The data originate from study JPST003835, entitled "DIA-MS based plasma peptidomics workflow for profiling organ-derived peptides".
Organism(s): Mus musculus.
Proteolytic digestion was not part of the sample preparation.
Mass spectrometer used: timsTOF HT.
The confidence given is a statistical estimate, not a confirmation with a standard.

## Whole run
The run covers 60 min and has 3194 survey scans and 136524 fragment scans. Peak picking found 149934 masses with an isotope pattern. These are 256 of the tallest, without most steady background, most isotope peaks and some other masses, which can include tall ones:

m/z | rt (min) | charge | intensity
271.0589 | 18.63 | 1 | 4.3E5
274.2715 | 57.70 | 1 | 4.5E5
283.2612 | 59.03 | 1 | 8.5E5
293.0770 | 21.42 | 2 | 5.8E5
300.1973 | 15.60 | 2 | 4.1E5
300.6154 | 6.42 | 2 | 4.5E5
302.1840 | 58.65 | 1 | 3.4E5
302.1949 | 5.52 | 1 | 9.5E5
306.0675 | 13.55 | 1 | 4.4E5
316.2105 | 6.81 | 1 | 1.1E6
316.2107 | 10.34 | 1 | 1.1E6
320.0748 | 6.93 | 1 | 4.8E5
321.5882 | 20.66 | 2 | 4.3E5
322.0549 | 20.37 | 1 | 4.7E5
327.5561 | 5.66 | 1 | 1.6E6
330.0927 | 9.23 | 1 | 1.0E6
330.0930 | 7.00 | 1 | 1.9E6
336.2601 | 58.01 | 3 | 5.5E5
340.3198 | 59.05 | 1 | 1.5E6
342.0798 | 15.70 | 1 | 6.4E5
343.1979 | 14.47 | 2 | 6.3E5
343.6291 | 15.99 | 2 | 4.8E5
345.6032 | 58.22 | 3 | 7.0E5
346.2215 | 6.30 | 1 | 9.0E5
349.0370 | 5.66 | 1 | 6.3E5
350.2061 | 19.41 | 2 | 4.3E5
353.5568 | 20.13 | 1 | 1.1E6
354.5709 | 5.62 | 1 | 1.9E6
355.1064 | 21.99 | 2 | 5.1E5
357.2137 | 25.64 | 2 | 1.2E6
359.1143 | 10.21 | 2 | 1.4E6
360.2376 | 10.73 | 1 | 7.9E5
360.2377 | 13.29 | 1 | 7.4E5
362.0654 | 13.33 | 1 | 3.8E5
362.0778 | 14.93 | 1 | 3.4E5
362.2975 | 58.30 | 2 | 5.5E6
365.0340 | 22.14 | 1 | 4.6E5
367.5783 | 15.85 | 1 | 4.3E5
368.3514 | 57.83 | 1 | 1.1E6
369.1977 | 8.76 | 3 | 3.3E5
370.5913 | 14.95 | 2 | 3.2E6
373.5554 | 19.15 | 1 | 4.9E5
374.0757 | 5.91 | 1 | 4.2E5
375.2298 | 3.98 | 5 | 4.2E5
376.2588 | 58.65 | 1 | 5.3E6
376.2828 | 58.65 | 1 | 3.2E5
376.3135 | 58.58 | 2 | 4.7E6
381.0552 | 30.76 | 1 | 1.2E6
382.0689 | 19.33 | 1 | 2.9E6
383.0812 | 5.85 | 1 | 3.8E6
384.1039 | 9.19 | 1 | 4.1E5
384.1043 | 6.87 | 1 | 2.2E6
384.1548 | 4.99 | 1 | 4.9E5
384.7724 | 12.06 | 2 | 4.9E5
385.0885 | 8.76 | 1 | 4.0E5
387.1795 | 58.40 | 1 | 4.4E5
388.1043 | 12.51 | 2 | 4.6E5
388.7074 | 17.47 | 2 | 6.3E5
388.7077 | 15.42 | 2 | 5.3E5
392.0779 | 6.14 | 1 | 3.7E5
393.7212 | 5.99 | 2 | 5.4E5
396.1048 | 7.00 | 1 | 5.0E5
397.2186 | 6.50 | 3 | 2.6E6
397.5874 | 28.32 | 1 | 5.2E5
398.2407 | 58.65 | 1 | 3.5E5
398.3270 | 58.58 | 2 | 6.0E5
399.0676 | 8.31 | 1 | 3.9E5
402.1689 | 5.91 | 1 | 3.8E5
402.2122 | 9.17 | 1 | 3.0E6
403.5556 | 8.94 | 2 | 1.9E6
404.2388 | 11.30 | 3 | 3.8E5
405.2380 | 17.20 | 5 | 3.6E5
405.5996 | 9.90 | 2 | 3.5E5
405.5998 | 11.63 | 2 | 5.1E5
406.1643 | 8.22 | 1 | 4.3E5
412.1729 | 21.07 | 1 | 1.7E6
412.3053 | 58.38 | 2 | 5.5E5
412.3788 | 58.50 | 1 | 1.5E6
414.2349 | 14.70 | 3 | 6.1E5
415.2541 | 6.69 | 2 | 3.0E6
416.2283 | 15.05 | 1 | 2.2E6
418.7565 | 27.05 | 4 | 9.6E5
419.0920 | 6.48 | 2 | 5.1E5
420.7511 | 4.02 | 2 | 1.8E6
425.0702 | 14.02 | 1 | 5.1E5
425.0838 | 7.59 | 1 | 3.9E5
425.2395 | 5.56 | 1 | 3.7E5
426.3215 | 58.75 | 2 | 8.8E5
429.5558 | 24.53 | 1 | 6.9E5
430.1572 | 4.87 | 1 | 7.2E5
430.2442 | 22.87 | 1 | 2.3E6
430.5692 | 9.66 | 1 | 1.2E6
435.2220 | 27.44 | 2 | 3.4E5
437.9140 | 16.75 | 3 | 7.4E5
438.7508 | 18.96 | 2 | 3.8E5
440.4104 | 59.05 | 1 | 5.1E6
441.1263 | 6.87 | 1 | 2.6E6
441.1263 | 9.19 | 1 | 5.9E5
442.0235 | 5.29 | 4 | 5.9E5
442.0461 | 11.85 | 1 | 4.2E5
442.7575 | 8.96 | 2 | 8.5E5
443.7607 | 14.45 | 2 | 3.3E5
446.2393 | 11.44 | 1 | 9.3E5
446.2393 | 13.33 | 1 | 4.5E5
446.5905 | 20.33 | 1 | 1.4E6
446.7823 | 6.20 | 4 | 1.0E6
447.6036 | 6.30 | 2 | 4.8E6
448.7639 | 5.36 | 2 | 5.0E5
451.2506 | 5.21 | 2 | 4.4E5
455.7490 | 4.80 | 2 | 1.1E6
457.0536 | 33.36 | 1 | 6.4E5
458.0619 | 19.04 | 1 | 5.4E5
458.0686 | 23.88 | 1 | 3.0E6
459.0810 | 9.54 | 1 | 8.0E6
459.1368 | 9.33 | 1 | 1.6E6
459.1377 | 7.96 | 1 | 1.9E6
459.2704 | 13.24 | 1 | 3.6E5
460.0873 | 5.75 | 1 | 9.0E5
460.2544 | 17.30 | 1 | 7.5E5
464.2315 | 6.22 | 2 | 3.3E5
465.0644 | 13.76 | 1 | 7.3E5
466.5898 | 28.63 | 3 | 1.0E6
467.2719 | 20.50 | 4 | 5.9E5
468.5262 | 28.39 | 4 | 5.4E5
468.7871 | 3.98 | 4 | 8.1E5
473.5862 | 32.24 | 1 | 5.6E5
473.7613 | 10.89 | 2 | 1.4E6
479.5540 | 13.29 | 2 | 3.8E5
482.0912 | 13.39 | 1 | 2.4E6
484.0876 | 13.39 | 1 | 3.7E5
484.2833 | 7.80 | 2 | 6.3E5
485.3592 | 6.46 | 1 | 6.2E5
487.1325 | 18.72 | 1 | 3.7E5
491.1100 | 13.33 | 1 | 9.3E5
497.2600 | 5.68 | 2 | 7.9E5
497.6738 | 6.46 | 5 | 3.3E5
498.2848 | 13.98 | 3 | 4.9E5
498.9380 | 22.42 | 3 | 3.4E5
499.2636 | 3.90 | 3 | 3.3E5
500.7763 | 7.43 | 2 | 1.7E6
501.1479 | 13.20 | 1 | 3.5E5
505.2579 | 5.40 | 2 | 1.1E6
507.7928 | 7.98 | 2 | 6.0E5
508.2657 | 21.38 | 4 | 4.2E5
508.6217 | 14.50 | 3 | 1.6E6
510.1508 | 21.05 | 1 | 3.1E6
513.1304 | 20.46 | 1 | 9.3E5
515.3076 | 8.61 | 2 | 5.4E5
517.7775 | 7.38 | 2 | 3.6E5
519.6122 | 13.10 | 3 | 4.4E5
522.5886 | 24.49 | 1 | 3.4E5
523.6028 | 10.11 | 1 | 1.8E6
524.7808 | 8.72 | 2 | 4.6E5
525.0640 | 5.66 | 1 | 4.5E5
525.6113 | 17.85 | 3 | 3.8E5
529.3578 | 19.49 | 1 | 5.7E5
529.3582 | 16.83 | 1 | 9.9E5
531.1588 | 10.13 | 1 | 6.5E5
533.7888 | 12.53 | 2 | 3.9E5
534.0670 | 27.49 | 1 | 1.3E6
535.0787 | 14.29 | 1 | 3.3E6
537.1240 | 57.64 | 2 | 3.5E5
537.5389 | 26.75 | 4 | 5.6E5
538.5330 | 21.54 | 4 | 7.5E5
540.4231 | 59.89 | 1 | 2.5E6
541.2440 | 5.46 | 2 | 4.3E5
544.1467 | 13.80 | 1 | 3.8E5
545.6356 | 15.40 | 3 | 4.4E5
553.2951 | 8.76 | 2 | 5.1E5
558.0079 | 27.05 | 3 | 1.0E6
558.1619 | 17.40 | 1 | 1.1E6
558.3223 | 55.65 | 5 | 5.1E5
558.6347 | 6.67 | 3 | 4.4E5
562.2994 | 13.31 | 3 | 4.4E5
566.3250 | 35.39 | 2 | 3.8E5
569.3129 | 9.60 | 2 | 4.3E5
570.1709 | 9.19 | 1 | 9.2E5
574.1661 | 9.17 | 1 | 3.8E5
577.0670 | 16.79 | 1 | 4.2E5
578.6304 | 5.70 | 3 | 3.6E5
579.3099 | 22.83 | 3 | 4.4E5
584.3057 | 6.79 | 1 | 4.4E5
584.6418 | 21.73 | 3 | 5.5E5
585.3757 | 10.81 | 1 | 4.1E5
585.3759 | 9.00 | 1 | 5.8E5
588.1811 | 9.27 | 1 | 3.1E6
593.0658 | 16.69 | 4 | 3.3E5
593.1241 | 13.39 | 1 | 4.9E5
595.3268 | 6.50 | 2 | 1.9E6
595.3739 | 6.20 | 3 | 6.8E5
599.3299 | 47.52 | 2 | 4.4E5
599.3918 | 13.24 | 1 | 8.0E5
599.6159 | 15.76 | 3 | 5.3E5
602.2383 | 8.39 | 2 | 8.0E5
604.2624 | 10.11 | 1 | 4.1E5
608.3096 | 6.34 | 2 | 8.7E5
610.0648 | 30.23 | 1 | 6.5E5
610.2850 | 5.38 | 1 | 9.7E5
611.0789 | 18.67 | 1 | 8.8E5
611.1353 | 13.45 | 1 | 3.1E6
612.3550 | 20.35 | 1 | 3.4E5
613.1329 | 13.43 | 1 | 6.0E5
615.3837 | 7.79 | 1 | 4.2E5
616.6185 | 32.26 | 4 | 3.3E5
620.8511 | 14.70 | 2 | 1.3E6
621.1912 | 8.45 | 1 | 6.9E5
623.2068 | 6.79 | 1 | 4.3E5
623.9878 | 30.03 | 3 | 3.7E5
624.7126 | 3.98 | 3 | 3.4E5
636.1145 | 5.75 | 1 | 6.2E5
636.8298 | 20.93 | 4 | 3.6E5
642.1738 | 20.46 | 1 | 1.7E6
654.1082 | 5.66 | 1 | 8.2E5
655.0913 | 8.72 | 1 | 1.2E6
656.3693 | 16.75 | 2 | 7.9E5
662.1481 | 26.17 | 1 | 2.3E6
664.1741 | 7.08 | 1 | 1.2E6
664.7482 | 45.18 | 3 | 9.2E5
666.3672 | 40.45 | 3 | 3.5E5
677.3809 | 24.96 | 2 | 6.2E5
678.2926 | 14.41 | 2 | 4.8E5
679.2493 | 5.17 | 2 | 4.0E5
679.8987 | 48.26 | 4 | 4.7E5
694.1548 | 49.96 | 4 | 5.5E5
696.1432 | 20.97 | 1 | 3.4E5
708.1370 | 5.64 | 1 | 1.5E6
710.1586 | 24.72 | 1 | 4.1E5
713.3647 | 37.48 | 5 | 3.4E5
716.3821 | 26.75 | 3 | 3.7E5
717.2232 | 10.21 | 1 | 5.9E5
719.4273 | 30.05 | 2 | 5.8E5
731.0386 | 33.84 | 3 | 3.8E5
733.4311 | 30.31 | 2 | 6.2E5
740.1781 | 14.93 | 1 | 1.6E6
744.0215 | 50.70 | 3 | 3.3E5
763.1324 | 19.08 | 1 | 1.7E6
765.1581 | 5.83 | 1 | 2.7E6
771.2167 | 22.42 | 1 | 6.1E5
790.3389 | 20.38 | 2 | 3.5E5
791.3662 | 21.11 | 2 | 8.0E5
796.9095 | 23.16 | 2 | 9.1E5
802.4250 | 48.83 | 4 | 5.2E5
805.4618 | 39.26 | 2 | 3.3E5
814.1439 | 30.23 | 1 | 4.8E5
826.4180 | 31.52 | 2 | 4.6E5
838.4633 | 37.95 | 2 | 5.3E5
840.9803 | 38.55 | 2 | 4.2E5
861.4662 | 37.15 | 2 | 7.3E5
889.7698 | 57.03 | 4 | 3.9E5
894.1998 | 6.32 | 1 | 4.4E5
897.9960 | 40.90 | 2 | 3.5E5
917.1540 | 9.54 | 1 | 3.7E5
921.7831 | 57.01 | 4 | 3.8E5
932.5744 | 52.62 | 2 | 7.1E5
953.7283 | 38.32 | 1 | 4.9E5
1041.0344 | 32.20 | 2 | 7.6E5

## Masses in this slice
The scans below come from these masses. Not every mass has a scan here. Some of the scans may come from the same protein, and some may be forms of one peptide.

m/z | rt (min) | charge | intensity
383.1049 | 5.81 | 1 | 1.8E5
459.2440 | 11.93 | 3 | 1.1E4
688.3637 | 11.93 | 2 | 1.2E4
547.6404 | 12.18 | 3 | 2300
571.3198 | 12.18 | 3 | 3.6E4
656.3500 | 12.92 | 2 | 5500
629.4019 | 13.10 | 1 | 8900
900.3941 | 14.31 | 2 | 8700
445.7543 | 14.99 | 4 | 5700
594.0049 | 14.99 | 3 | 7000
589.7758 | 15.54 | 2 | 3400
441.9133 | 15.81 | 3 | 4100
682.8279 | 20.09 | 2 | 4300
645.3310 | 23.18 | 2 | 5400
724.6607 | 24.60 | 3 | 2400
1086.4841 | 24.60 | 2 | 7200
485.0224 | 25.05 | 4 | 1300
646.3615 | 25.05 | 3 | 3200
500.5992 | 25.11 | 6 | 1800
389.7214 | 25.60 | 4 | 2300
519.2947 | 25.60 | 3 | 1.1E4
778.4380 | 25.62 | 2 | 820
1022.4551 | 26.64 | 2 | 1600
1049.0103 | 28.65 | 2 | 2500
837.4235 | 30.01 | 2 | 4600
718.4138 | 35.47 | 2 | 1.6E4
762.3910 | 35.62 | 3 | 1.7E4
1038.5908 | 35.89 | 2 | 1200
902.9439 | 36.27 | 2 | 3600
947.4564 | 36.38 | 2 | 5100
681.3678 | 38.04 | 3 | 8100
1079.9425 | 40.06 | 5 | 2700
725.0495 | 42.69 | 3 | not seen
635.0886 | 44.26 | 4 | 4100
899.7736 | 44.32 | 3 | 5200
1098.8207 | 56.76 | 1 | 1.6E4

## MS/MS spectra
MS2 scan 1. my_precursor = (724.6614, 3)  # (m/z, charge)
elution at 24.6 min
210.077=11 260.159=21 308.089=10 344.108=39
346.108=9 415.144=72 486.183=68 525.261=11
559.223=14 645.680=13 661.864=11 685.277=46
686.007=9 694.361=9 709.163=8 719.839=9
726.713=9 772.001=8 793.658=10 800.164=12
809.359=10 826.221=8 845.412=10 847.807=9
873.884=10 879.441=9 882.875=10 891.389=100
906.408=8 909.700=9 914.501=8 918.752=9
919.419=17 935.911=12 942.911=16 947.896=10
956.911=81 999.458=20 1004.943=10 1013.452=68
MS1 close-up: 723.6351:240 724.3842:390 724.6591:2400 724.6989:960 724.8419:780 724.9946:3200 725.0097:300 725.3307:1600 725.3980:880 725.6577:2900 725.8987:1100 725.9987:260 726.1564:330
Ions assigned: 260.159 = y2 | 344.108 = b3 | 415.144 = b4 | 486.183 = b5 | 685.277 = b7 | 882.875 = b16-NH3^2 | 891.389 = b16^2 | 947.896 = b17-H2O^2 | 956.911 = b17^2 | 1004.943 = b18-NH3^2 | 1013.452 = b18^2
Peptide call: (+42.01)-GEDAAQAEKFQHPNTDMLQ (0.90)
Source protein: Caveolae-associated protein 2 (Cavin2, Q63918)

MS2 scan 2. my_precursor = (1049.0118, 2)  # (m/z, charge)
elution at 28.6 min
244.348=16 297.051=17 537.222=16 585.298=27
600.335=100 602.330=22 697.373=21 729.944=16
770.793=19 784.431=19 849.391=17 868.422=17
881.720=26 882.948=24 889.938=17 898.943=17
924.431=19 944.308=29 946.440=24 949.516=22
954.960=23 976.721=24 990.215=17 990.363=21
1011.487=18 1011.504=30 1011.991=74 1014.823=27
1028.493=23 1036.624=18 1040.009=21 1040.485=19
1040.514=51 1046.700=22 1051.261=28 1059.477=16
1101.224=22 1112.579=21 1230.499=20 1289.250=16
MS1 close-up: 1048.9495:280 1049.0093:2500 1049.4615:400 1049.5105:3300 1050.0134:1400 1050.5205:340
Ions assigned: 600.335 = y6 | 784.431 = y8 | 924.431 = b9-NH3 | 946.440 = b19-NH3^2 | 954.960 = b19^2 | 1011.504 = b20^2 | 1040.009 = precursor-H2O^2 | 1040.485 = precursor-NH3^2 | 1040.514 = precursor-H2O^2 isotope
Peptide call: EKPSSPSPMPSSTPSPSLNLG (0.50)
Source protein: Caveolae-associated protein 2 (Cavin2, Q63918), if the peptide is right

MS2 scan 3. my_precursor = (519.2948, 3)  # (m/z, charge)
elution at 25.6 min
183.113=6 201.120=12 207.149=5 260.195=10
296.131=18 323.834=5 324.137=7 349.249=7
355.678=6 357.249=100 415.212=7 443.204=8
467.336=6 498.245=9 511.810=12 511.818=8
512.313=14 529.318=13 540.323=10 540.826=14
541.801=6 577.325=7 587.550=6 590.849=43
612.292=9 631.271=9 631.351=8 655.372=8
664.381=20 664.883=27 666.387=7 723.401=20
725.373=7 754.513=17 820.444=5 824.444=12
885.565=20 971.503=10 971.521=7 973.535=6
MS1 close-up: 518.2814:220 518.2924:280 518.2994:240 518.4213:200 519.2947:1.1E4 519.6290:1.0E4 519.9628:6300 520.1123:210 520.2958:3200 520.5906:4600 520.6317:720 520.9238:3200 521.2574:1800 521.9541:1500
Ions assigned: 201.120 = a2 | 260.195 = y2 | 349.249 = y6^2 | 357.249 = y3 | 443.204 = FTGH internal | 511.810 = y9^2 | 512.313 = y9^2 isotope | 540.323 = y10^2 | 590.849 = y11^2 | 655.372 = y12-H2O^2 | 664.381 = y12^2 | 664.883 = y12^2 isotope | 754.513 = y7 | 885.565 = y8
Peptide call: EVFTGHMGKLVPLK (0.99)
Source protein: ATP synthase F(1) complex catalytic subunit beta, mitochondrial (Atp5f1b, P56480)

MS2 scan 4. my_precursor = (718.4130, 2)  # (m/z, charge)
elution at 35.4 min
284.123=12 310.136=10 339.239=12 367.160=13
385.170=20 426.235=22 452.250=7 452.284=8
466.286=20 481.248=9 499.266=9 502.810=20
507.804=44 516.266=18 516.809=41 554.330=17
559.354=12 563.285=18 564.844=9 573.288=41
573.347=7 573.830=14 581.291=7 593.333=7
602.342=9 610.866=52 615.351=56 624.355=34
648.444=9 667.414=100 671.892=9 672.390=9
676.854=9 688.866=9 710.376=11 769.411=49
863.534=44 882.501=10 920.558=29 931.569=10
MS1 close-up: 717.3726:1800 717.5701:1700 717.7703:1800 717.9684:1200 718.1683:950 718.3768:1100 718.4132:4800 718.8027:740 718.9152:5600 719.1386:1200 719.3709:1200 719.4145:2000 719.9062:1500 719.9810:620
Ions assigned: 284.123 = GPE internal | 339.239 = PIK internal | 385.170 = GPET internal | 426.235 = b5 | 516.266 = y5 | 554.330 = b6 | 573.288 = y6 | 573.830 = b12^2 | 581.291 = PVGPET internal | 610.866 = y12^2 | 615.351 = b13-H2O^2 | 624.355 = b13^2 | 648.444 = PIKIPV internal | 667.414 = b7 | 671.892 = b14-H2O^2 | 672.390 = b14-H2O^2 isotope | 769.411 = y8 | 863.534 = b9 | 882.501 = y9 | 920.558 = b10
Peptide call: SGAPIKIPVGPETLG (0.99)
Source protein: ATP synthase F(1) complex catalytic subunit beta, mitochondrial (Atp5f1b, P56480)

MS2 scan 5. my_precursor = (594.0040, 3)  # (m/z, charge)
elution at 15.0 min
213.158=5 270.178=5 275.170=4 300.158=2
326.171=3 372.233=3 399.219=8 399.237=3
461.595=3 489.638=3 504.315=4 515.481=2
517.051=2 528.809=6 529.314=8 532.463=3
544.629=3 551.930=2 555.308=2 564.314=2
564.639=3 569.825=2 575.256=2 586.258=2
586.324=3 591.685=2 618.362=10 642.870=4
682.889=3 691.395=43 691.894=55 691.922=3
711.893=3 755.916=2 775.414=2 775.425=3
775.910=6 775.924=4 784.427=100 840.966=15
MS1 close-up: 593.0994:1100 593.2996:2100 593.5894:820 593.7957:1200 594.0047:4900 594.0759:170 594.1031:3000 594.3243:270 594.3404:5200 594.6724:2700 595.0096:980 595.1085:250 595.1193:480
Ions assigned: 213.158 = b2 | 270.178 = b3 | 275.170 = y2 | 326.171 = PID internal | 399.219 = b4 | 504.315 = y4 | 528.809 = y9^2 | 586.324 = y10^2 | 642.870 = y11^2 | 682.889 = y12-NH3^2 | 691.395 = y12^2 | 691.894 = y12^2 isotope | 755.916 = y13^2 | 775.425 = y14-H2O^2 | 775.910 = y14-NH3^2 | 775.924 = y14-H2O^2 isotope | 784.427 = y14^2 | 840.966 = y15^2
Peptide call: VIGEPIDERGPIKTKQ (0.99)
Source protein: ATP synthase F(1) complex catalytic subunit beta, mitochondrial (Atp5f1b, P56480)

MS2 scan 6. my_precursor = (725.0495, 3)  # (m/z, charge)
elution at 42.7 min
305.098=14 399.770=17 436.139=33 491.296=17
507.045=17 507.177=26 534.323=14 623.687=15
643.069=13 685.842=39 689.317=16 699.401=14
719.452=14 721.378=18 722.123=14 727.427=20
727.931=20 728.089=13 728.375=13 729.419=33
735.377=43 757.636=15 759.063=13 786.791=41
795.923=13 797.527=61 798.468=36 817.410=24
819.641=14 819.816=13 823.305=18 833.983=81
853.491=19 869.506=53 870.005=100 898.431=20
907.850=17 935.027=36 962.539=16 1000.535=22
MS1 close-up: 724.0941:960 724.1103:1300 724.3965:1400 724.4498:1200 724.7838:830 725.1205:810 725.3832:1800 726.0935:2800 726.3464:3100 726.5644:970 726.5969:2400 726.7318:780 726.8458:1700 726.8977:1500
Ions assigned: 305.098 = b2 | 436.139 = b3 | 507.177 = b4 | 623.687 = y17^3 | 727.427 = y12^2 | 727.931 = y12^2 isotope | 797.527 = y7 | 798.468 = y14^2 | 833.983 = y15^2 | 869.506 = y16^2 | 870.005 = y16^2 isotope | 935.027 = y17^2 | 1000.535 = y18^2
Peptide call: (+42.01)-MMMAAAAERNKEPILSVLR (0.90)
Source protein: Methyltransferase-like 26 (Mettl26, Q9DCS2)

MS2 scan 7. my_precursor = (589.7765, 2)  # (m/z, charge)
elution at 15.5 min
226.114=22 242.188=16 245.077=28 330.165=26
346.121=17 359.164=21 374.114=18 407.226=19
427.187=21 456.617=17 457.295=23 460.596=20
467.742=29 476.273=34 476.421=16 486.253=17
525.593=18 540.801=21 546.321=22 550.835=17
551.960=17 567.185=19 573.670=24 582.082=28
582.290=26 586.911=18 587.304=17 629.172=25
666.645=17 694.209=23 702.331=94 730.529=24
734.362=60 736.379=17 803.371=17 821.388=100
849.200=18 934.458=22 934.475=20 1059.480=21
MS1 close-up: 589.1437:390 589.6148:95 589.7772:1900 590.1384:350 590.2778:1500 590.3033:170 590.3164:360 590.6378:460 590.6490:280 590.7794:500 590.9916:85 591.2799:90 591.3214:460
Ions assigned: 245.077 = b2 | 330.165 = a3 | 359.164 = y6-NH3^2 | 427.187 = b4-H2O | 467.742 = y8^2 | 476.273 = y4 | 587.304 = y5-H2O | 734.362 = y6 | 803.371 = y7-H2O | 821.388 = y7 | 934.475 = y8 | 1059.480 = b9
Peptide call: DELSEEDKLT (0.99)
Source protein: ATP synthase F(1) complex catalytic subunit beta, mitochondrial (Atp5f1b, P56480)

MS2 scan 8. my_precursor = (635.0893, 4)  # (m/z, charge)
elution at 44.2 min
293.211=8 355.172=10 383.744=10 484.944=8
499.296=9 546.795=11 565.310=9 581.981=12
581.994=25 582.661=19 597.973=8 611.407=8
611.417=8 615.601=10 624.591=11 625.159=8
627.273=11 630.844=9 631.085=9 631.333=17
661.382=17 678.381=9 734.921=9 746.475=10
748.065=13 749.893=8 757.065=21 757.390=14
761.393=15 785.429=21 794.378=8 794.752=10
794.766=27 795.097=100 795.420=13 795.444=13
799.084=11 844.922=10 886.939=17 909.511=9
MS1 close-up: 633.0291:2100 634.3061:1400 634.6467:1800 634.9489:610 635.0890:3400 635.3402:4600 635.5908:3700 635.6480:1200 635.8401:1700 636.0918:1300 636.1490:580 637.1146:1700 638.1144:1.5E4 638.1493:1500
Ions assigned: 355.172 = b3 | 565.310 = b5 | 581.994 = y14^3 | 678.381 = y11^2 | 734.921 = y12^2 | 757.065 = b19^3 | 794.378 = b7 | 794.766 = b20^3 | 886.939 = b15^2
Peptide call: (-17.03)-QRSPLNDFQLFRGTELRNLLH (0.90)
Source protein: Hepatocyte growth factor-like protein (Mst1, P26928)

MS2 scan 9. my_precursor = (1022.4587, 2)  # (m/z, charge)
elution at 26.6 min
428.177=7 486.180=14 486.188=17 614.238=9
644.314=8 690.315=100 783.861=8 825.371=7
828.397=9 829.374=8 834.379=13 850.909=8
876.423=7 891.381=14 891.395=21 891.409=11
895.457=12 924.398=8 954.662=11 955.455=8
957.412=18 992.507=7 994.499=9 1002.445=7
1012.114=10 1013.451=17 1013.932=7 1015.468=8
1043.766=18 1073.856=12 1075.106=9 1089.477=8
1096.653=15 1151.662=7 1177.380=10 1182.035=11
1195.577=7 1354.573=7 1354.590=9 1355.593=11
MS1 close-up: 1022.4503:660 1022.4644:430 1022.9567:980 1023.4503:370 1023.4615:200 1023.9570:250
Ions assigned: 428.177 = PNTD internal | 486.180 = b5 | 614.238 = b6 | 690.315 = y6 | 825.371 = b15-NH3^2 | 850.909 = y15^2 | 891.395 = b16^2 | 924.398 = b9-H2O | 1013.451 = precursor-H2O^2 | 1013.932 = precursor-NH3^2 | 1089.477 = b10 | 1354.590 = b12 | 1355.593 = b12 isotope
Peptide call: (+42.01)-GEDAAQAEKFQHPNTDML (0.90)
Source protein: Caveolae-associated protein 2 (Cavin2, Q63918)

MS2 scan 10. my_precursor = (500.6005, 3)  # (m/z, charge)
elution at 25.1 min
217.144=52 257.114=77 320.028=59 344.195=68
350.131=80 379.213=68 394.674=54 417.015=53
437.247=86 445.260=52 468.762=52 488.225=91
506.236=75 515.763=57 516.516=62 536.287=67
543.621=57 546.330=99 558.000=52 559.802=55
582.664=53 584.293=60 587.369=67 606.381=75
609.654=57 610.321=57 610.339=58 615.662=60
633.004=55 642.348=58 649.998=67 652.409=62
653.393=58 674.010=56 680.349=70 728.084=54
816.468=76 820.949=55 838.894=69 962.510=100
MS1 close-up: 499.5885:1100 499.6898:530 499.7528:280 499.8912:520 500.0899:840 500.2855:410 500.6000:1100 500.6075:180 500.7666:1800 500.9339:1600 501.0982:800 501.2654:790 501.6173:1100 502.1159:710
Ions assigned: no assignments
Peptide call: no confident match

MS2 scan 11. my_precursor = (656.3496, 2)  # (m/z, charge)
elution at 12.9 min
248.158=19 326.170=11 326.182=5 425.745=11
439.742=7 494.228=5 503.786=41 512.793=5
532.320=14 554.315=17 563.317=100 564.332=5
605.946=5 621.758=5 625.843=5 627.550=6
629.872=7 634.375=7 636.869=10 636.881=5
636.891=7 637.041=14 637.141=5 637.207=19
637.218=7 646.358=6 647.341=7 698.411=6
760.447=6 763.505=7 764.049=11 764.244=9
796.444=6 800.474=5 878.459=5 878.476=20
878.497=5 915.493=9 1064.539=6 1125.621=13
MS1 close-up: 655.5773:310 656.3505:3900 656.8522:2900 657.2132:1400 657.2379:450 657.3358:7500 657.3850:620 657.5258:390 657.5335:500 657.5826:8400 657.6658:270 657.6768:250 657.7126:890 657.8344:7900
Ions assigned: 248.158 = y2 | 326.170 = PID internal | 494.228 = b5-H2O | 554.315 = y10-H2O^2 | 563.317 = y10^2 | 647.341 = precursor-H2O^2 | 800.474 = y7 | 915.493 = y8 | 1064.539 = b10 | 1125.621 = y10
Peptide call: GEPIDERGPIKT (0.90)
Source protein: ATP synthase F(1) complex catalytic subunit beta, mitochondrial (Atp5f1b, P56480)

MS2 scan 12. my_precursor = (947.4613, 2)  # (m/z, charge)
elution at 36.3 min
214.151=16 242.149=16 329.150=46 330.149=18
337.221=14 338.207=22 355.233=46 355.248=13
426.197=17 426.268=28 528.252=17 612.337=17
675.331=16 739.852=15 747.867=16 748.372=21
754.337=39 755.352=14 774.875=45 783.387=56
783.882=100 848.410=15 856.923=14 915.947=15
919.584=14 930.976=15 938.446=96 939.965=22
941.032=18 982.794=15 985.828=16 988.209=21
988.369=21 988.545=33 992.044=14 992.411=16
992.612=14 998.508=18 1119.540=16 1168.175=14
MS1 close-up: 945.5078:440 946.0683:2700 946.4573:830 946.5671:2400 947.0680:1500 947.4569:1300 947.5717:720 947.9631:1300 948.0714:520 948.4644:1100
Ions assigned: 214.151 = a2 | 242.149 = b2 | 329.150 = y2 | 337.221 = b3-H2O | 338.207 = b3-NH3 | 355.233 = b3 | 426.197 = PEQA internal | 426.268 = b4 | 528.252 = y4 | 612.337 = b6 | 675.331 = b12-NH3^2 | 747.867 = b13^2 | 748.372 = b13^2 isotope | 754.337 = y6 | 774.875 = b14-NH3^2 | 783.387 = b14^2 | 783.882 = b14^2 isotope | 848.410 = b15-NH3^2 | 856.923 = b15^2 | 938.446 = precursor-H2O^2
Peptide call: QILAGEYDHLPEQAFY (0.99)
Source protein: ATP synthase F(1) complex catalytic subunit beta, mitochondrial (Atp5f1b, P56480)

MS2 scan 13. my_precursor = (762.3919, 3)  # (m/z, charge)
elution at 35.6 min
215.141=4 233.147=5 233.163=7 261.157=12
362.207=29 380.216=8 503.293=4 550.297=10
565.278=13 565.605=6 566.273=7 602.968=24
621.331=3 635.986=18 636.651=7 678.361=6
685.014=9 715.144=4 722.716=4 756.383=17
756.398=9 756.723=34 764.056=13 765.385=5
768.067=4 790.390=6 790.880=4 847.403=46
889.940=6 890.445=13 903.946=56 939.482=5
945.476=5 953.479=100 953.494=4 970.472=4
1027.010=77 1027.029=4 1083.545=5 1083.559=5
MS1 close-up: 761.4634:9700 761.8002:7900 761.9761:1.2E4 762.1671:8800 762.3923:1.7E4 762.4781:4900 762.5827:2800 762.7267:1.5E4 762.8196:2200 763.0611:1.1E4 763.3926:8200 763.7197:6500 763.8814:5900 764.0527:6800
Ions assigned: 215.141 = y2-H2O | 233.147 = y2 | 362.207 = y3-H2O | 380.216 = y3 | 550.297 = b5 | 678.361 = b6 | 756.383 = precursor-H2O^3 | 756.723 = precursor-NH3^3 | 790.390 = b14^2 | 847.403 = b15^2 | 903.946 = b16^2 | 953.479 = b17^2 | 1027.010 = b18^2 | 1083.559 = b19^2
Peptide call: IADLHQPRMTTEEGNLVFLT (0.90)
Source protein: Cubilin (Cubn, Q9JLB4)

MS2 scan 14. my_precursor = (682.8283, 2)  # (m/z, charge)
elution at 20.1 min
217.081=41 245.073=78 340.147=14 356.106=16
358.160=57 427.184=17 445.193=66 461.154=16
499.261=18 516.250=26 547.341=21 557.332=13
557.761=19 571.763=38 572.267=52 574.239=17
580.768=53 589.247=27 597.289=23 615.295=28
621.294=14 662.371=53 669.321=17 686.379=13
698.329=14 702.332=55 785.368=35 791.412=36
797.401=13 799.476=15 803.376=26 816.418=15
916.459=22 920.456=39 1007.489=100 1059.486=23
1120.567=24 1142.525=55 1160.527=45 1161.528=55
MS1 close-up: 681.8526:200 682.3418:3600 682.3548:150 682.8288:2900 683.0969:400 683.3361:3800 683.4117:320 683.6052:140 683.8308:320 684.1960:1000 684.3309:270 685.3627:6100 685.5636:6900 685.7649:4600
Compared with scan 7, this peptide measures about 186.10 Da heavier. The peaks in common include that scan's b2 and b9. Moved by the same mass: scan 7's y4 to 662.371 (y6 here), y6 to 920.456 (y8 here), y7 to 1007.489 (y9 here), y8 to 1120.567 (y10 here).
Ions assigned: 217.081 = a2 | 245.073 = b2 | 340.147 = b3-H2O | 358.160 = b3 | 427.184 = b4-H2O | 445.193 = b4 | 461.154 = SEED internal | 547.341 = y5 | 571.763 = b10-H2O^2 | 572.267 = b10-H2O^2 isotope | 574.239 = b5 | 580.768 = b10^2 | 621.294 = b11-H2O^2 | 662.371 = y6 | 791.412 = y7 | 920.456 = y8 | 1007.489 = y9 | 1059.486 = b9 | 1120.567 = y10 | 1142.525 = b10-H2O | 1160.527 = b10 | 1161.528 = b10 isotope
Peptide call: DELSEEDKLTVS (0.99)
Source protein: ATP synthase F(1) complex catalytic subunit beta, mitochondrial (Atp5f1b, P56480)

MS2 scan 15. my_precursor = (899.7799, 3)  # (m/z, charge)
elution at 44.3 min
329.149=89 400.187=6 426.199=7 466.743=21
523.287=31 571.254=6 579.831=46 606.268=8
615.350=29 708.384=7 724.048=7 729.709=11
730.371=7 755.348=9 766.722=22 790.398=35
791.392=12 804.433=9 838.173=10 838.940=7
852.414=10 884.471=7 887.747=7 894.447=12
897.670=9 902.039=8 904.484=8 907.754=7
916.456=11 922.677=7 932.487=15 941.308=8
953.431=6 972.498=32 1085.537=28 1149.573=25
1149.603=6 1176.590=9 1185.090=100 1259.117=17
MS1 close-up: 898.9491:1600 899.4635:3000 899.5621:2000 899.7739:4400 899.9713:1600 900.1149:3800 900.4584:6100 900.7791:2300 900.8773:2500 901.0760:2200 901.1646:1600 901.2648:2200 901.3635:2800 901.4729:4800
Against scan 12, the neutral mass is about 803.41 Da heavier. The peaks in common include that scan's y2. Shifted by that mass, divided by the ion's charge: scan 12's b13^2 to 1149.573 (b20^2 here), b14^2 to 1185.090 (b21^2 here).
Ions assigned: 329.149 = y2 | 400.187 = y3 | 426.199 = PEQA internal | 466.743 = b8^2 | 523.287 = b9^2 | 579.831 = b10^2 | 615.350 = b11^2 | 708.384 = b13^2 | 804.433 = b7 | 904.484 = a8 | 932.487 = b8 | 972.498 = b17^2 | 1085.537 = b19^2 | 1149.573 = b20^2 | 1176.590 = b21-NH3^2 | 1185.090 = b21^2
Peptide call: ETIKGFQQILAGEYDHLPEQAFY (0.90)
Source protein: ATP synthase F(1) complex catalytic subunit beta, mitochondrial (Atp5f1b, P56480)

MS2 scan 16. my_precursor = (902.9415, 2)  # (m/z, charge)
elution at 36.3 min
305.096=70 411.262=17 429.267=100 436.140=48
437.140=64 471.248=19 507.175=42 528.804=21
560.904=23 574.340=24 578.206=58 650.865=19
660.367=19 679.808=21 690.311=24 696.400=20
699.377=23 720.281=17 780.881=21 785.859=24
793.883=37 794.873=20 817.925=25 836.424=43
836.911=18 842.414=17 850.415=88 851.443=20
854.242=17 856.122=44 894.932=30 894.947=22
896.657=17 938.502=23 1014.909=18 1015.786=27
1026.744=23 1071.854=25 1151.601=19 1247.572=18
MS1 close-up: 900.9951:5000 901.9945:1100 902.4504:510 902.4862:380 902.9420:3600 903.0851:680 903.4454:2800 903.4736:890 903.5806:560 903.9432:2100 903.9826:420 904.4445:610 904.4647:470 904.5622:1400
Compared with scan 6, this peptide measures about 368.26 Da lighter. The peaks in common include scan 6's b2, b3 and b4. Moved by the same mass: scan 6's y7 to 429.267 (y4 here).
Ions assigned: 305.096 = b2 | 411.262 = y4-H2O | 429.267 = y4 | 436.140 = b3 | 507.175 = b4 | 578.206 = b5 | 679.808 = b12-H2O^2 | 720.281 = b7 | 793.883 = b14^2 | 850.415 = b15^2 | 1247.572 = b11
Peptide call: (+42.01)-MMMAAAAERNKEPILS (0.99)
Source protein: Methyltransferase-like 26 (Mettl26, Q9DCS2)

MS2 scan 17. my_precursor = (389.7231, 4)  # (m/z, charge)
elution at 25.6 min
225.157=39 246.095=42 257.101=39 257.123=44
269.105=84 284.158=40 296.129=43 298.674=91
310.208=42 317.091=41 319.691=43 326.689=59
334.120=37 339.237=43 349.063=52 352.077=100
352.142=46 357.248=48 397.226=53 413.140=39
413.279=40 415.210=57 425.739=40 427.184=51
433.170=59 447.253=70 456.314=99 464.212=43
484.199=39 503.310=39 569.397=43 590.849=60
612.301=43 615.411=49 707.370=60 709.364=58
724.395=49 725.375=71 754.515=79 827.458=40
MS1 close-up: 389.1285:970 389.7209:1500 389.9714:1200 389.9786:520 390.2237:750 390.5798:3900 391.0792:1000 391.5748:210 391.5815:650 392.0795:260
The same neutral mass as scan 3, at another charge and at about the same time. The peaks in common include that scan's y3, y7 and y11^2.
Ions assigned: 339.237 = y3-H2O | 357.248 = y3 | 456.314 = y4 | 569.397 = y5 | 590.849 = y11^2 | 754.515 = y7
Peptide call: EVFTGHMGKLVPLK (0.90)
Source protein: ATP synthase F(1) complex catalytic subunit beta, mitochondrial (Atp5f1b, P56480)

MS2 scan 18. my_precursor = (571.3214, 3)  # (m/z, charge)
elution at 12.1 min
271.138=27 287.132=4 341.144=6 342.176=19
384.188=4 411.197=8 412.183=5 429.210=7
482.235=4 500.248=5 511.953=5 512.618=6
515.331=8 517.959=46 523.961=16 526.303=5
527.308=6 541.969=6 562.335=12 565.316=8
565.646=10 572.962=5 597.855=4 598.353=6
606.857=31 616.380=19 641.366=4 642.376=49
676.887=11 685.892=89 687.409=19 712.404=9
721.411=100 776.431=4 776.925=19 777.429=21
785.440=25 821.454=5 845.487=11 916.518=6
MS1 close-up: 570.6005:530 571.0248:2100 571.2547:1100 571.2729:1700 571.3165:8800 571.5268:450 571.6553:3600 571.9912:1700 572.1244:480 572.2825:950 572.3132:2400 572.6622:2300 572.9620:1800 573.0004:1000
Ions assigned: 271.138 = b3 | 342.176 = b4 | 411.197 = b5-H2O | 412.183 = b5-NH3 | 429.210 = b5 | 482.235 = b6-H2O | 500.248 = b6 | 515.331 = y5 | 523.961 = y17^3 | 526.303 = PKAGTA internal | 562.335 = y12-H2O^2 | 565.316 = precursor-H2O^3 | 565.646 = precursor-NH3^3 | 597.855 = y13-H2O^2 | 598.353 = y13-H2O^2 isotope | 606.857 = y13^2 | 616.380 = y6 | 642.376 = y14^2 | 676.887 = y15-H2O^2 | 685.892 = y15^2 | 687.409 = y7 | 712.404 = y16-H2O^2 | 721.411 = y16^2 | 776.431 = y17-H2O^2 | 776.925 = y17-NH3^2 | 777.429 = y17-NH3^2 isotope | 785.440 = y17^2 | 845.487 = y9 | 916.518 = y10
Peptide call: AAQASAAPKAGTATGRIVA (0.99)
Source protein: ATP synthase F(1) complex catalytic subunit beta, mitochondrial (Atp5f1b, P56480)

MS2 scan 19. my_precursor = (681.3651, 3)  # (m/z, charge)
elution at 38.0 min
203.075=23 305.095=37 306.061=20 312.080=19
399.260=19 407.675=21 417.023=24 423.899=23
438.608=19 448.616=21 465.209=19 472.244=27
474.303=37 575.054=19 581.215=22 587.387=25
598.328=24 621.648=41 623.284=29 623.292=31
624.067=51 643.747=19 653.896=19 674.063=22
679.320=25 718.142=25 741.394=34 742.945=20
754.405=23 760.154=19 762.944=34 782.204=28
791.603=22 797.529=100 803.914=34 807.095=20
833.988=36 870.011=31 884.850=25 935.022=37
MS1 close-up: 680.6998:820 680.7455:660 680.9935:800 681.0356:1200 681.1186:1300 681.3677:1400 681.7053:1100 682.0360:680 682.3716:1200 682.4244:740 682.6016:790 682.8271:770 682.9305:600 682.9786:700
Against scan 6, this peptide measures about 131.05 Da lighter. Recurring here: that scan's b2, y7, y15^2 and y17^2.
Ions assigned: 305.095 = b2 | 399.260 = y7^2 | 474.303 = y4 | 587.387 = y5 | 623.292 = b11^2 | 653.896 = y11-H2O^2 | 762.944 = y13^2 | 797.529 = y7 | 833.988 = y15^2 | 935.022 = y17^2
Peptide call: (+42.01)-MMAAAAERNKEPILSVLR (0.90)
Source protein: Methyltransferase-like 26 (Mettl26, Q9DCS2)

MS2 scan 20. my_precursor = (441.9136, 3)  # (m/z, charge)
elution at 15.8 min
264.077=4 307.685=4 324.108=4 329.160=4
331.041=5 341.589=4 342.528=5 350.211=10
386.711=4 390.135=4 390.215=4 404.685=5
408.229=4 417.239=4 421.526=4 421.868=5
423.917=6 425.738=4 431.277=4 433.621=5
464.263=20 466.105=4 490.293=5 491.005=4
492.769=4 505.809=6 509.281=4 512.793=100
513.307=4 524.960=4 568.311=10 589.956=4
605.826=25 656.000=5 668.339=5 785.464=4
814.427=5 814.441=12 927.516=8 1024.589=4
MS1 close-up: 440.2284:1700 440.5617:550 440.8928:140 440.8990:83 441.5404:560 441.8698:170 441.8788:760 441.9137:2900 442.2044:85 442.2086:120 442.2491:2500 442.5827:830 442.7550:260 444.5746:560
Ions assigned: 350.211 = y6^2 | 464.263 = y8^2 | 512.793 = y9^2 | 568.311 = y10-H2O^2 | 605.826 = y11^2 | 668.339 = PIDERG internal | 814.441 = y7 | 927.516 = y8 | 1024.589 = y9
Peptide call: IGEPIDERGPIK (0.90)
Source protein: ATP synthase F(1) complex catalytic subunit beta, mitochondrial (Atp5f1b, P56480)

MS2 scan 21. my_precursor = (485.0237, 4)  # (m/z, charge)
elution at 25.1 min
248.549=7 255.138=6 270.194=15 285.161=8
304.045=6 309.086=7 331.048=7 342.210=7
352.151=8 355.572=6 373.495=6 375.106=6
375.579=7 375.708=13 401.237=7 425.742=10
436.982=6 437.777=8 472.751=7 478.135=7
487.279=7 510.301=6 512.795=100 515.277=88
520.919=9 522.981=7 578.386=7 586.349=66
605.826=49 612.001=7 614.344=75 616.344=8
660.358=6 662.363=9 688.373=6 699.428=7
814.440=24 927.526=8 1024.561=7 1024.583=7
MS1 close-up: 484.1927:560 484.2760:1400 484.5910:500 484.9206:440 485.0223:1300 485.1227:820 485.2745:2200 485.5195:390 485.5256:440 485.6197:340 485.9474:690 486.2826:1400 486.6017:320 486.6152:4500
Compared with scan 20, this peptide measures about 613.35 Da heavier. Shared peaks include that scan's y7, y8, y9, y9^2 and y11^2.
Ions assigned: 270.194 = b2 | 401.237 = b3 | 487.279 = a4 | 512.795 = y9^2 | 515.277 = b4 | 586.349 = a5 | 605.826 = y11^2 | 614.344 = b5 | 662.363 = y12^2 | 699.428 = y6 | 814.440 = y7 | 927.526 = y8 | 1024.583 = y9
Peptide call: RIMNVIGEPIDERGPIK (0.99)
Source protein: ATP synthase F(1) complex catalytic subunit beta, mitochondrial (Atp5f1b, P56480)

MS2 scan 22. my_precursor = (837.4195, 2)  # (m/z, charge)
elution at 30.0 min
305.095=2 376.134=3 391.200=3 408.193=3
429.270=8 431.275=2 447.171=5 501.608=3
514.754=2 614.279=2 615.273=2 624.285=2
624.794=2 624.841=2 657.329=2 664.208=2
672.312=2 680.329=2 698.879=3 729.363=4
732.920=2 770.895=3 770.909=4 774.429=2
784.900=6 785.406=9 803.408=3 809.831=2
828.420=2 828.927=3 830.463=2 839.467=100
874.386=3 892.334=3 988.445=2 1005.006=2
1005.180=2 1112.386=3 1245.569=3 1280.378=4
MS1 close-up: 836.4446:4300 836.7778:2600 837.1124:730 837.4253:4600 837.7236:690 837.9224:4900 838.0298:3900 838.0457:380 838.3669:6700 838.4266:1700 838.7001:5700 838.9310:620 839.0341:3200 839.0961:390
Compared with scan 16, the neutral mass is about 131.04 Da lighter. Recurring here: scan 16's b2 and y4. Shifted by that mass, divided by the ion's charge: scan 16's b4 to 376.134 (b3 here), b5 to 447.171 (b4 here), b15^2 to 784.900 (b14^2 here).
Ions assigned: 305.095 = b2 | 376.134 = b3 | 429.270 = y4 | 447.171 = b4 | 614.279 = b11-H2O^2 | 784.900 = b14^2 | 785.406 = b14^2 isotope | 828.420 = precursor-H2O^2 | 874.386 = b8 | 988.445 = b9 | 1245.569 = b11
Peptide call: (+42.01)-MMAAAAERNKEPILS (0.99)
Source protein: Methyltransferase-like 26 (Mettl26, Q9DCS2)

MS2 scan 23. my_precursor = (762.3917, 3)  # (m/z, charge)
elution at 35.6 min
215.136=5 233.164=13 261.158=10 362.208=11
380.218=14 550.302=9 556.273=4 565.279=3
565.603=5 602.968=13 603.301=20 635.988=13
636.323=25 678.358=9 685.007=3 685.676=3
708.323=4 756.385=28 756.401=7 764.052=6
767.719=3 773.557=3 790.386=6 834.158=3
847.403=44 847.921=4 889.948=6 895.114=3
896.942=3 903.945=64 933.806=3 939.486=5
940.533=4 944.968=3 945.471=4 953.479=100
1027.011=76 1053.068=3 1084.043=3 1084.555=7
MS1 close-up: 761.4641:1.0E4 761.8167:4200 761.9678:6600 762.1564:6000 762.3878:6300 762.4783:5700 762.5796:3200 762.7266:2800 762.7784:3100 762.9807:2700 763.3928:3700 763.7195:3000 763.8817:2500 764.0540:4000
Same precursor as scan 13 and at about the same time. The peaks in common include that scan's b5, b6, b14^2, b15^2, b16^2, b17^2, b18^2 and y3.
Ions assigned: 215.136 = y2-H2O | 233.164 = FL-CO internal | 261.158 = FL internal | 362.208 = y3-H2O | 380.218 = y3 | 550.302 = b5 | 678.358 = b6 | 756.385 = precursor-H2O^3 | 790.386 = b14^2 | 847.403 = b15^2 | 903.945 = b16^2 | 944.968 = b17-NH3^2 | 945.471 = b17-NH3^2 isotope | 953.479 = b17^2 | 1027.011 = b18^2
Peptide call: IADLHQPRMTTEEGNLVFLT (0.90)
Source protein: Cubilin (Cubn, Q9JLB4)

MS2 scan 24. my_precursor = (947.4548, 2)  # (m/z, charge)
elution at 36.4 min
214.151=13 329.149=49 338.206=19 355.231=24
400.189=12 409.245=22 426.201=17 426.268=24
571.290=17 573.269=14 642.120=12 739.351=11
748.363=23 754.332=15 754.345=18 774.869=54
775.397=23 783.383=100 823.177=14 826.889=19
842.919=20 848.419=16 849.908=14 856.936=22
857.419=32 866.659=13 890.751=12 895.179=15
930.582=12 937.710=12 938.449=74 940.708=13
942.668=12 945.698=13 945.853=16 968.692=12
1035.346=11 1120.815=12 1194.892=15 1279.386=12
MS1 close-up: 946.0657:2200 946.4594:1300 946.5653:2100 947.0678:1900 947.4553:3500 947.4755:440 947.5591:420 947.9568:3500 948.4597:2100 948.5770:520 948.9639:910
The same precursor as scan 12 and at about the same time. Recurring here: that scan's b3, b4, b14^2, y2 and y6.
Ions assigned: 329.149 = y2 | 338.206 = b3-NH3 | 355.231 = b3 | 400.189 = y3 | 409.245 = b4-NH3 | 426.201 = PEQA internal | 426.268 = b4 | 573.269 = PEQAF internal | 739.351 = b13-NH3^2 | 754.345 = y6 | 774.869 = b14-NH3^2 | 775.397 = b7 | 783.383 = b14^2 | 826.889 = y14^2 | 848.419 = b15-NH3^2 | 938.449 = precursor-H2O^2
Peptide call: QILAGEYDHLPEQAFY (0.90)
Source protein: ATP synthase F(1) complex catalytic subunit beta, mitochondrial (Atp5f1b, P56480)

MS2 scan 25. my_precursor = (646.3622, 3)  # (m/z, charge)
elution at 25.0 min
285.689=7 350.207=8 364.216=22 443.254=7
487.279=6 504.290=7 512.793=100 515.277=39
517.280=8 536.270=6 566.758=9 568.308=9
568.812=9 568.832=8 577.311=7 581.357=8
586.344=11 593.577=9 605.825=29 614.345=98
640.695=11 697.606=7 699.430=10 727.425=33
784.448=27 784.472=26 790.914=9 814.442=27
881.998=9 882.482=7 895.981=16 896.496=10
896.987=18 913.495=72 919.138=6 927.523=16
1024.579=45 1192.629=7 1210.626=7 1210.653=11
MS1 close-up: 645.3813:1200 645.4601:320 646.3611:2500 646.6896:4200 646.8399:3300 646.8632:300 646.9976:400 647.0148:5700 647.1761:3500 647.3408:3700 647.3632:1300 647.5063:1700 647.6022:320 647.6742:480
Same neutral mass as scan 21, at another charge and at about the same time. Recurring here: that scan's b4, b5, y7, y8, y9, y9^2 and y11^2.
Ions assigned: 285.689 = y5^2 | 350.207 = y6^2 | 364.216 = b6^2 | 487.279 = a4 | 512.793 = y9^2 | 515.277 = b4 | 568.308 = y10-H2O^2 | 568.812 = y10-H2O^2 isotope | 577.311 = y10^2 | 605.825 = y11^2 | 614.345 = b5 | 699.430 = a6 | 727.425 = b6 | 784.448 = b7 | 790.914 = b14^2 | 814.442 = y7 | 882.482 = y16-NH3^2 | 895.981 = b16^2 | 913.495 = b8 | 927.523 = y8 | 1024.579 = y9 | 1192.629 = y11-H2O | 1210.653 = y11
Peptide call: RIMNVIGEPIDERGPIK (0.99)
Source protein: ATP synthase F(1) complex catalytic subunit beta, mitochondrial (Atp5f1b, P56480)

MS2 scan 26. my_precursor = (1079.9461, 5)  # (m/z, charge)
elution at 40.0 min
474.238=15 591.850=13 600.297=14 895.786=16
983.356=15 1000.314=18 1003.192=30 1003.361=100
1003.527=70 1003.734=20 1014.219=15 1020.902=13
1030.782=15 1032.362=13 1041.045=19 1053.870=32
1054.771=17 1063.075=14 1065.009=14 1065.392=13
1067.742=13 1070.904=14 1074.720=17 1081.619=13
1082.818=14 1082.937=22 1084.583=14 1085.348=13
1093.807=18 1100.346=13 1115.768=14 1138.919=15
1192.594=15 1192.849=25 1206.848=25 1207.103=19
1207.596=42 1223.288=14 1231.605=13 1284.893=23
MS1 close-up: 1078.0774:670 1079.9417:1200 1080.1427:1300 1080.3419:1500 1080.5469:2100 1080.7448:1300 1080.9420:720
Ions assigned: no assignments
Peptide call: no peptide assigned

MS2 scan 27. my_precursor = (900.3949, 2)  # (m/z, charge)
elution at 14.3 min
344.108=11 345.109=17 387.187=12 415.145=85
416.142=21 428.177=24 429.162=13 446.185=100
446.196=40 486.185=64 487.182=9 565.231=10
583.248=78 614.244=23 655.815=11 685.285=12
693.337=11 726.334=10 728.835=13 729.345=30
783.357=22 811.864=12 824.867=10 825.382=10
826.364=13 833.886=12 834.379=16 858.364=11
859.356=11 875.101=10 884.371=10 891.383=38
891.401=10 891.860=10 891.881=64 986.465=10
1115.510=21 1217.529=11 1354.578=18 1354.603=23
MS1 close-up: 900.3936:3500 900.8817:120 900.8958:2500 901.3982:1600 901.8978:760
Relative to scan 9, this peptide measures about 244.13 Da lighter. The peaks in common include scan 9's b5, b6 and b12. Shifted by that mass, divided by the ion's charge: that scan's y6 to 446.185 (y4 here), y15^2 to 728.835 (y13^2 here).
Ions assigned: 344.108 = b3 | 415.145 = b4 | 428.177 = y4-H2O | 429.162 = y4-NH3 | 446.185 = y4 | 486.185 = b5 | 565.231 = y5-H2O | 583.248 = y5 | 614.244 = b6 | 685.285 = b7 | 693.337 = y12^2 | 726.334 = b13^2 | 728.835 = y13^2 | 783.357 = b14^2 | 824.867 = b15-H2O^2 | 833.886 = b15^2 | 858.364 = y7 | 891.383 = precursor-H2O^2 | 891.881 = precursor-NH3^2 | 986.465 = y8 | 1115.510 = y9 | 1217.529 = b11 | 1354.603 = b12
Peptide call: (+42.01)-GEDAAQAEKFQHPNTD (0.99)
Source protein: Caveolae-associated protein 2 (Cavin2, Q63918)

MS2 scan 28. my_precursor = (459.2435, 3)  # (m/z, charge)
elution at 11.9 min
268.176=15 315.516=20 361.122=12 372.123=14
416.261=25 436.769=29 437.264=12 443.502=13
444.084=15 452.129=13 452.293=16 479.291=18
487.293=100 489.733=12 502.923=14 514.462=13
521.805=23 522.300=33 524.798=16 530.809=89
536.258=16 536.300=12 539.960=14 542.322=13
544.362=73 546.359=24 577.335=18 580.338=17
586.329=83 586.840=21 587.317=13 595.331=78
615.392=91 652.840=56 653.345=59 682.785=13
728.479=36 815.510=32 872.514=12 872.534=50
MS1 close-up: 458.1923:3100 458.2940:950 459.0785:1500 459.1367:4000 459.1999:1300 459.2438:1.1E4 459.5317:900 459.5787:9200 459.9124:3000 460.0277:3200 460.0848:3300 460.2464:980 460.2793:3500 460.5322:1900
Ions assigned: 416.261 = y3 | 436.769 = y8^2 | 487.293 = y9^2 | 521.805 = y10-H2O^2 | 522.300 = y10-NH3^2 | 530.809 = y10^2 | 544.362 = y4 | 586.329 = y11-H2O^2 | 595.331 = y11^2 | 615.392 = y5 | 652.840 = y12^2 | 653.345 = y12^2 isotope | 728.479 = y6 | 815.510 = y7 | 872.534 = y8
Peptide call: ADESTGSIAKRLQ (0.99)
Source protein: Fructose-bisphosphate aldolase A (Aldoa, P05064)

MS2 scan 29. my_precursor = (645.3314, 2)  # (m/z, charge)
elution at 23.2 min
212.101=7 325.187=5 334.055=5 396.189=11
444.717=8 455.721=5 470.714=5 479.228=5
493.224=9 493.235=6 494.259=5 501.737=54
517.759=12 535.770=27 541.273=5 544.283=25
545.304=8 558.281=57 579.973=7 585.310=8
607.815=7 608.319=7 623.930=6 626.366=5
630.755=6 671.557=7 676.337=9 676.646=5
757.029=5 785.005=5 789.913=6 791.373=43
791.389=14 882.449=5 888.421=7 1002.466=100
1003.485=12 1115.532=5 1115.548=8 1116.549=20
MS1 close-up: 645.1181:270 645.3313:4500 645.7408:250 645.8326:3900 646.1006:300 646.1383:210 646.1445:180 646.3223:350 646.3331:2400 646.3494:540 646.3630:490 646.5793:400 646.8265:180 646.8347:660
Ions assigned: 325.187 = PNI internal | 396.189 = b7^2 | 444.717 = b8^2 | 493.224 = b9-NH3^2 | 501.737 = b9^2 | 545.304 = b5 | 558.281 = b10^2 | 607.815 = b11^2 | 608.319 = b11^2 isotope | 676.337 = b6 | 791.373 = b7 | 888.421 = b8 | 1002.466 = b9 | 1115.548 = b10
Peptide call: STSRIMDPNIVG (0.99)
Source protein: ATP synthase F(1) complex catalytic subunit beta, mitochondrial (Atp5f1b, P56480)

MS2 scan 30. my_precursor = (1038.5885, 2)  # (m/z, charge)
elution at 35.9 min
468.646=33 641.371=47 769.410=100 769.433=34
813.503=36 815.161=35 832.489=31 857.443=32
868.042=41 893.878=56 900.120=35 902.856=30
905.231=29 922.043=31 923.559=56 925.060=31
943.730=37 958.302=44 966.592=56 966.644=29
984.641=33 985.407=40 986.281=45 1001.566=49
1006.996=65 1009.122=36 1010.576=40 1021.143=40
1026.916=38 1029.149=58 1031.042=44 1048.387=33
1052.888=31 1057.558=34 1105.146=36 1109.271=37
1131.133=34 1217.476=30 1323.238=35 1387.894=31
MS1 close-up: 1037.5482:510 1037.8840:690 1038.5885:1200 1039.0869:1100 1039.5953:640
Ions assigned: 641.371 = b6 | 769.410 = y8 | 1001.566 = y20-NH3^2 | 1010.576 = y10
Peptide call: GQKVLDSGAPIKIPVGPETLG (0.45)
Source protein: ATP synthase F(1) complex catalytic subunit beta, mitochondrial (Atp5f1b, P56480), if the peptide is right

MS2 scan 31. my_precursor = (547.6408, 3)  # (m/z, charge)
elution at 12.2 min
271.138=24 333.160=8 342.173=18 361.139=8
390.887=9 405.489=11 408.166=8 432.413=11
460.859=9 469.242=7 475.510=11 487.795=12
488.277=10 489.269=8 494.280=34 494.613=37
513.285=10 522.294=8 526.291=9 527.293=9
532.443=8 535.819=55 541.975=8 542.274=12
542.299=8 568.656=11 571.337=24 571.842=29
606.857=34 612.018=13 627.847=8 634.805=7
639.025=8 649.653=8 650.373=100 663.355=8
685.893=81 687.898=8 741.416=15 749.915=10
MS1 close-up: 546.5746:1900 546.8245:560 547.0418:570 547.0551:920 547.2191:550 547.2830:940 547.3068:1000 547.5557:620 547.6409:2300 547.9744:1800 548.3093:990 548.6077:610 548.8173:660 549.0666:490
Relative to scan 18, this peptide measures about 71.04 Da lighter. Recurring here: scan 18's b3 and b4. Moved by the same mass, divided by the ion's charge: scan 18's y13^2 to 571.337 (y12^2 here), y14^2 to 606.857 (y13^2 here), y15^2 to 650.373 (y14^2 here), y16^2 to 685.893 (y15^2 here), y17^2 to 749.915 (y16^2 here).
Ions assigned: 271.138 = b3 | 342.173 = b4 | 535.819 = y11^2 | 541.975 = precursor-NH3^3 | 571.337 = y12^2 | 571.842 = y12^2 isotope | 606.857 = y13^2 | 650.373 = y14^2 | 685.893 = y15^2 | 741.416 = y16-NH3^2 | 749.915 = y16^2
Peptide call: AAQASAAPKAGTATGRIV (0.90)
Source protein: ATP synthase F(1) complex catalytic subunit beta, mitochondrial (Atp5f1b, P56480)

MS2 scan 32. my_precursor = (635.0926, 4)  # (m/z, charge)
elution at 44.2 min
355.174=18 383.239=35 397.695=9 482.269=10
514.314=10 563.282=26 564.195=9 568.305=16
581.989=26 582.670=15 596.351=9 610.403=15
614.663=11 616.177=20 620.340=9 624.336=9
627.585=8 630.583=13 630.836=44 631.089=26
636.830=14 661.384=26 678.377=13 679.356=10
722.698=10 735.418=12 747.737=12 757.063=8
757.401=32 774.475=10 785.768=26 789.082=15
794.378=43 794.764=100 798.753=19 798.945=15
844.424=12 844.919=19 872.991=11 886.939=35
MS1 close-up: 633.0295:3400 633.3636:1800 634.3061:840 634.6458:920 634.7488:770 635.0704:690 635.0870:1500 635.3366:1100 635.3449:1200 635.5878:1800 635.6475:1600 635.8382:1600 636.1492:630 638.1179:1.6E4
Same precursor as scan 8 and at about the same time. The peaks in common include scan 8's b3, b7, b15^2, b19^3, b20^3, y11^2 and y14^3.
Ions assigned: 355.174 = b3 | 383.239 = y6^2 | 397.695 = b7^2 | 568.305 = y19^4 | 581.989 = y14^3 | 620.340 = y15^3 | 630.583 = precursor-H2O^4 | 630.836 = precursor-NH3^4 | 631.089 = precursor-NH3^4 isotope | 678.377 = y11^2 | 679.356 = b6 | 757.063 = b19^3 | 757.401 = y19^3 | 794.378 = b7 | 794.764 = b20^3 | 798.945 = y13^2 | 886.939 = b15^2
Peptide call: (-17.03)-QRSPLNDFQLFRGTELRNLLH (0.90)
Source protein: Hepatocyte growth factor-like protein (Mst1, P26928)

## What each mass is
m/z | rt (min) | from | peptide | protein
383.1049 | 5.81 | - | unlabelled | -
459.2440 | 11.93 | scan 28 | ADESTGSIAKRLQ | Aldoa
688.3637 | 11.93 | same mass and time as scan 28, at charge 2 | ADESTGSIAKRLQ | Aldoa
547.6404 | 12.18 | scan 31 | AAQASAAPKAGTATGRIV | Atp5f1b
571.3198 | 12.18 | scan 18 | AAQASAAPKAGTATGRIVA | Atp5f1b
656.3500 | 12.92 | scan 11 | GEPIDERGPIKT | Atp5f1b
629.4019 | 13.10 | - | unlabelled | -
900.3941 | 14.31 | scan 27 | (+42.01)-GEDAAQAEKFQHPNTD | Cavin2
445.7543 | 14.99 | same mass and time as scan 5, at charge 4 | VIGEPIDERGPIKTKQ | Atp5f1b
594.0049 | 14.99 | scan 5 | VIGEPIDERGPIKTKQ | Atp5f1b
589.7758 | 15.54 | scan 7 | DELSEEDKLT | Atp5f1b
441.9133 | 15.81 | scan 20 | IGEPIDERGPIK | Atp5f1b
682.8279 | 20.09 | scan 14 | DELSEEDKLTVS | Atp5f1b
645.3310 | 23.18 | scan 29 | STSRIMDPNIVG | Atp5f1b
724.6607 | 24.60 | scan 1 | (+42.01)-GEDAAQAEKFQHPNTDMLQ | Cavin2
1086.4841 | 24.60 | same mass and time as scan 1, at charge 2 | (+42.01)-GEDAAQAEKFQHPNTDMLQ | Cavin2
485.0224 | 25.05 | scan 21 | RIMNVIGEPIDERGPIK | Atp5f1b
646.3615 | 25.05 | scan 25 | RIMNVIGEPIDERGPIK | Atp5f1b
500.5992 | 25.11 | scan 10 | unlabelled | -
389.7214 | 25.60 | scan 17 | EVFTGHMGKLVPLK | Atp5f1b
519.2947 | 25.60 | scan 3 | EVFTGHMGKLVPLK | Atp5f1b
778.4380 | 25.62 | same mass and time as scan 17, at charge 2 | EVFTGHMGKLVPLK | Atp5f1b
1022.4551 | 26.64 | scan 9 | (+42.01)-GEDAAQAEKFQHPNTDML | Cavin2
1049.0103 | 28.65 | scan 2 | EKPSSPSPMPSSTPSPSLNLG (uncertain) | Cavin2, if the peptide is right
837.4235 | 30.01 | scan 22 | (+42.01)-MMAAAAERNKEPILS | Mettl26
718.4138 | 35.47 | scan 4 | SGAPIKIPVGPETLG | Atp5f1b
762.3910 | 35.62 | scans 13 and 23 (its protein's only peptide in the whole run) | IADLHQPRMTTEEGNLVFLT | Cubn (rests on one peptide)
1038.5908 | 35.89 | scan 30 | GQKVLDSGAPIKIPVGPETLG (only a guess) | Atp5f1b, if the peptide is right
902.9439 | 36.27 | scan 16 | (+42.01)-MMMAAAAERNKEPILS | Mettl26
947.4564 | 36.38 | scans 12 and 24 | QILAGEYDHLPEQAFY | Atp5f1b
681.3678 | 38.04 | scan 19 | (+42.01)-MMAAAAERNKEPILSVLR | Mettl26
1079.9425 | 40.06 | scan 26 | unlabelled | -
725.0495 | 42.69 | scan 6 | (+42.01)-MMMAAAAERNKEPILSVLR | Mettl26
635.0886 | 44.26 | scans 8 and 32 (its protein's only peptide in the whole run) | (-17.03)-QRSPLNDFQLFRGTELRNLLH | Mst1 (rests on one peptide)
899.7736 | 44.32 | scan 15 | ETIKGFQQILAGEYDHLPEQAFY | Atp5f1b
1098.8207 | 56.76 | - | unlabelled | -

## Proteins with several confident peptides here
- Scans 1, 9 and 27: 3 peptides of Caveolae-associated protein 2 (Cavin2, Q63918). These scans cover residues 2-20 of its 418 residues. Scan 2 may belong here too.
- Scans 3, 4, 5, 7, 11, 12, 14, 15, 17, 18, 20, 21, 24, 25, 29 and 31: 13 peptides of ATP synthase F(1) complex catalytic subunit beta, mitochondrial (Atp5f1b, P56480). These scans cover residues 47-65, 128-162, 403-414, 444-455 and 472-508 of its 529 residues. Scan 30 may belong here too.
- Scans 6, 16, 19 and 22: 4 peptides of Methyltransferase-like 26 (Mettl26, Q9DCS2). These scans cover residues 1-19 of its 204 residues.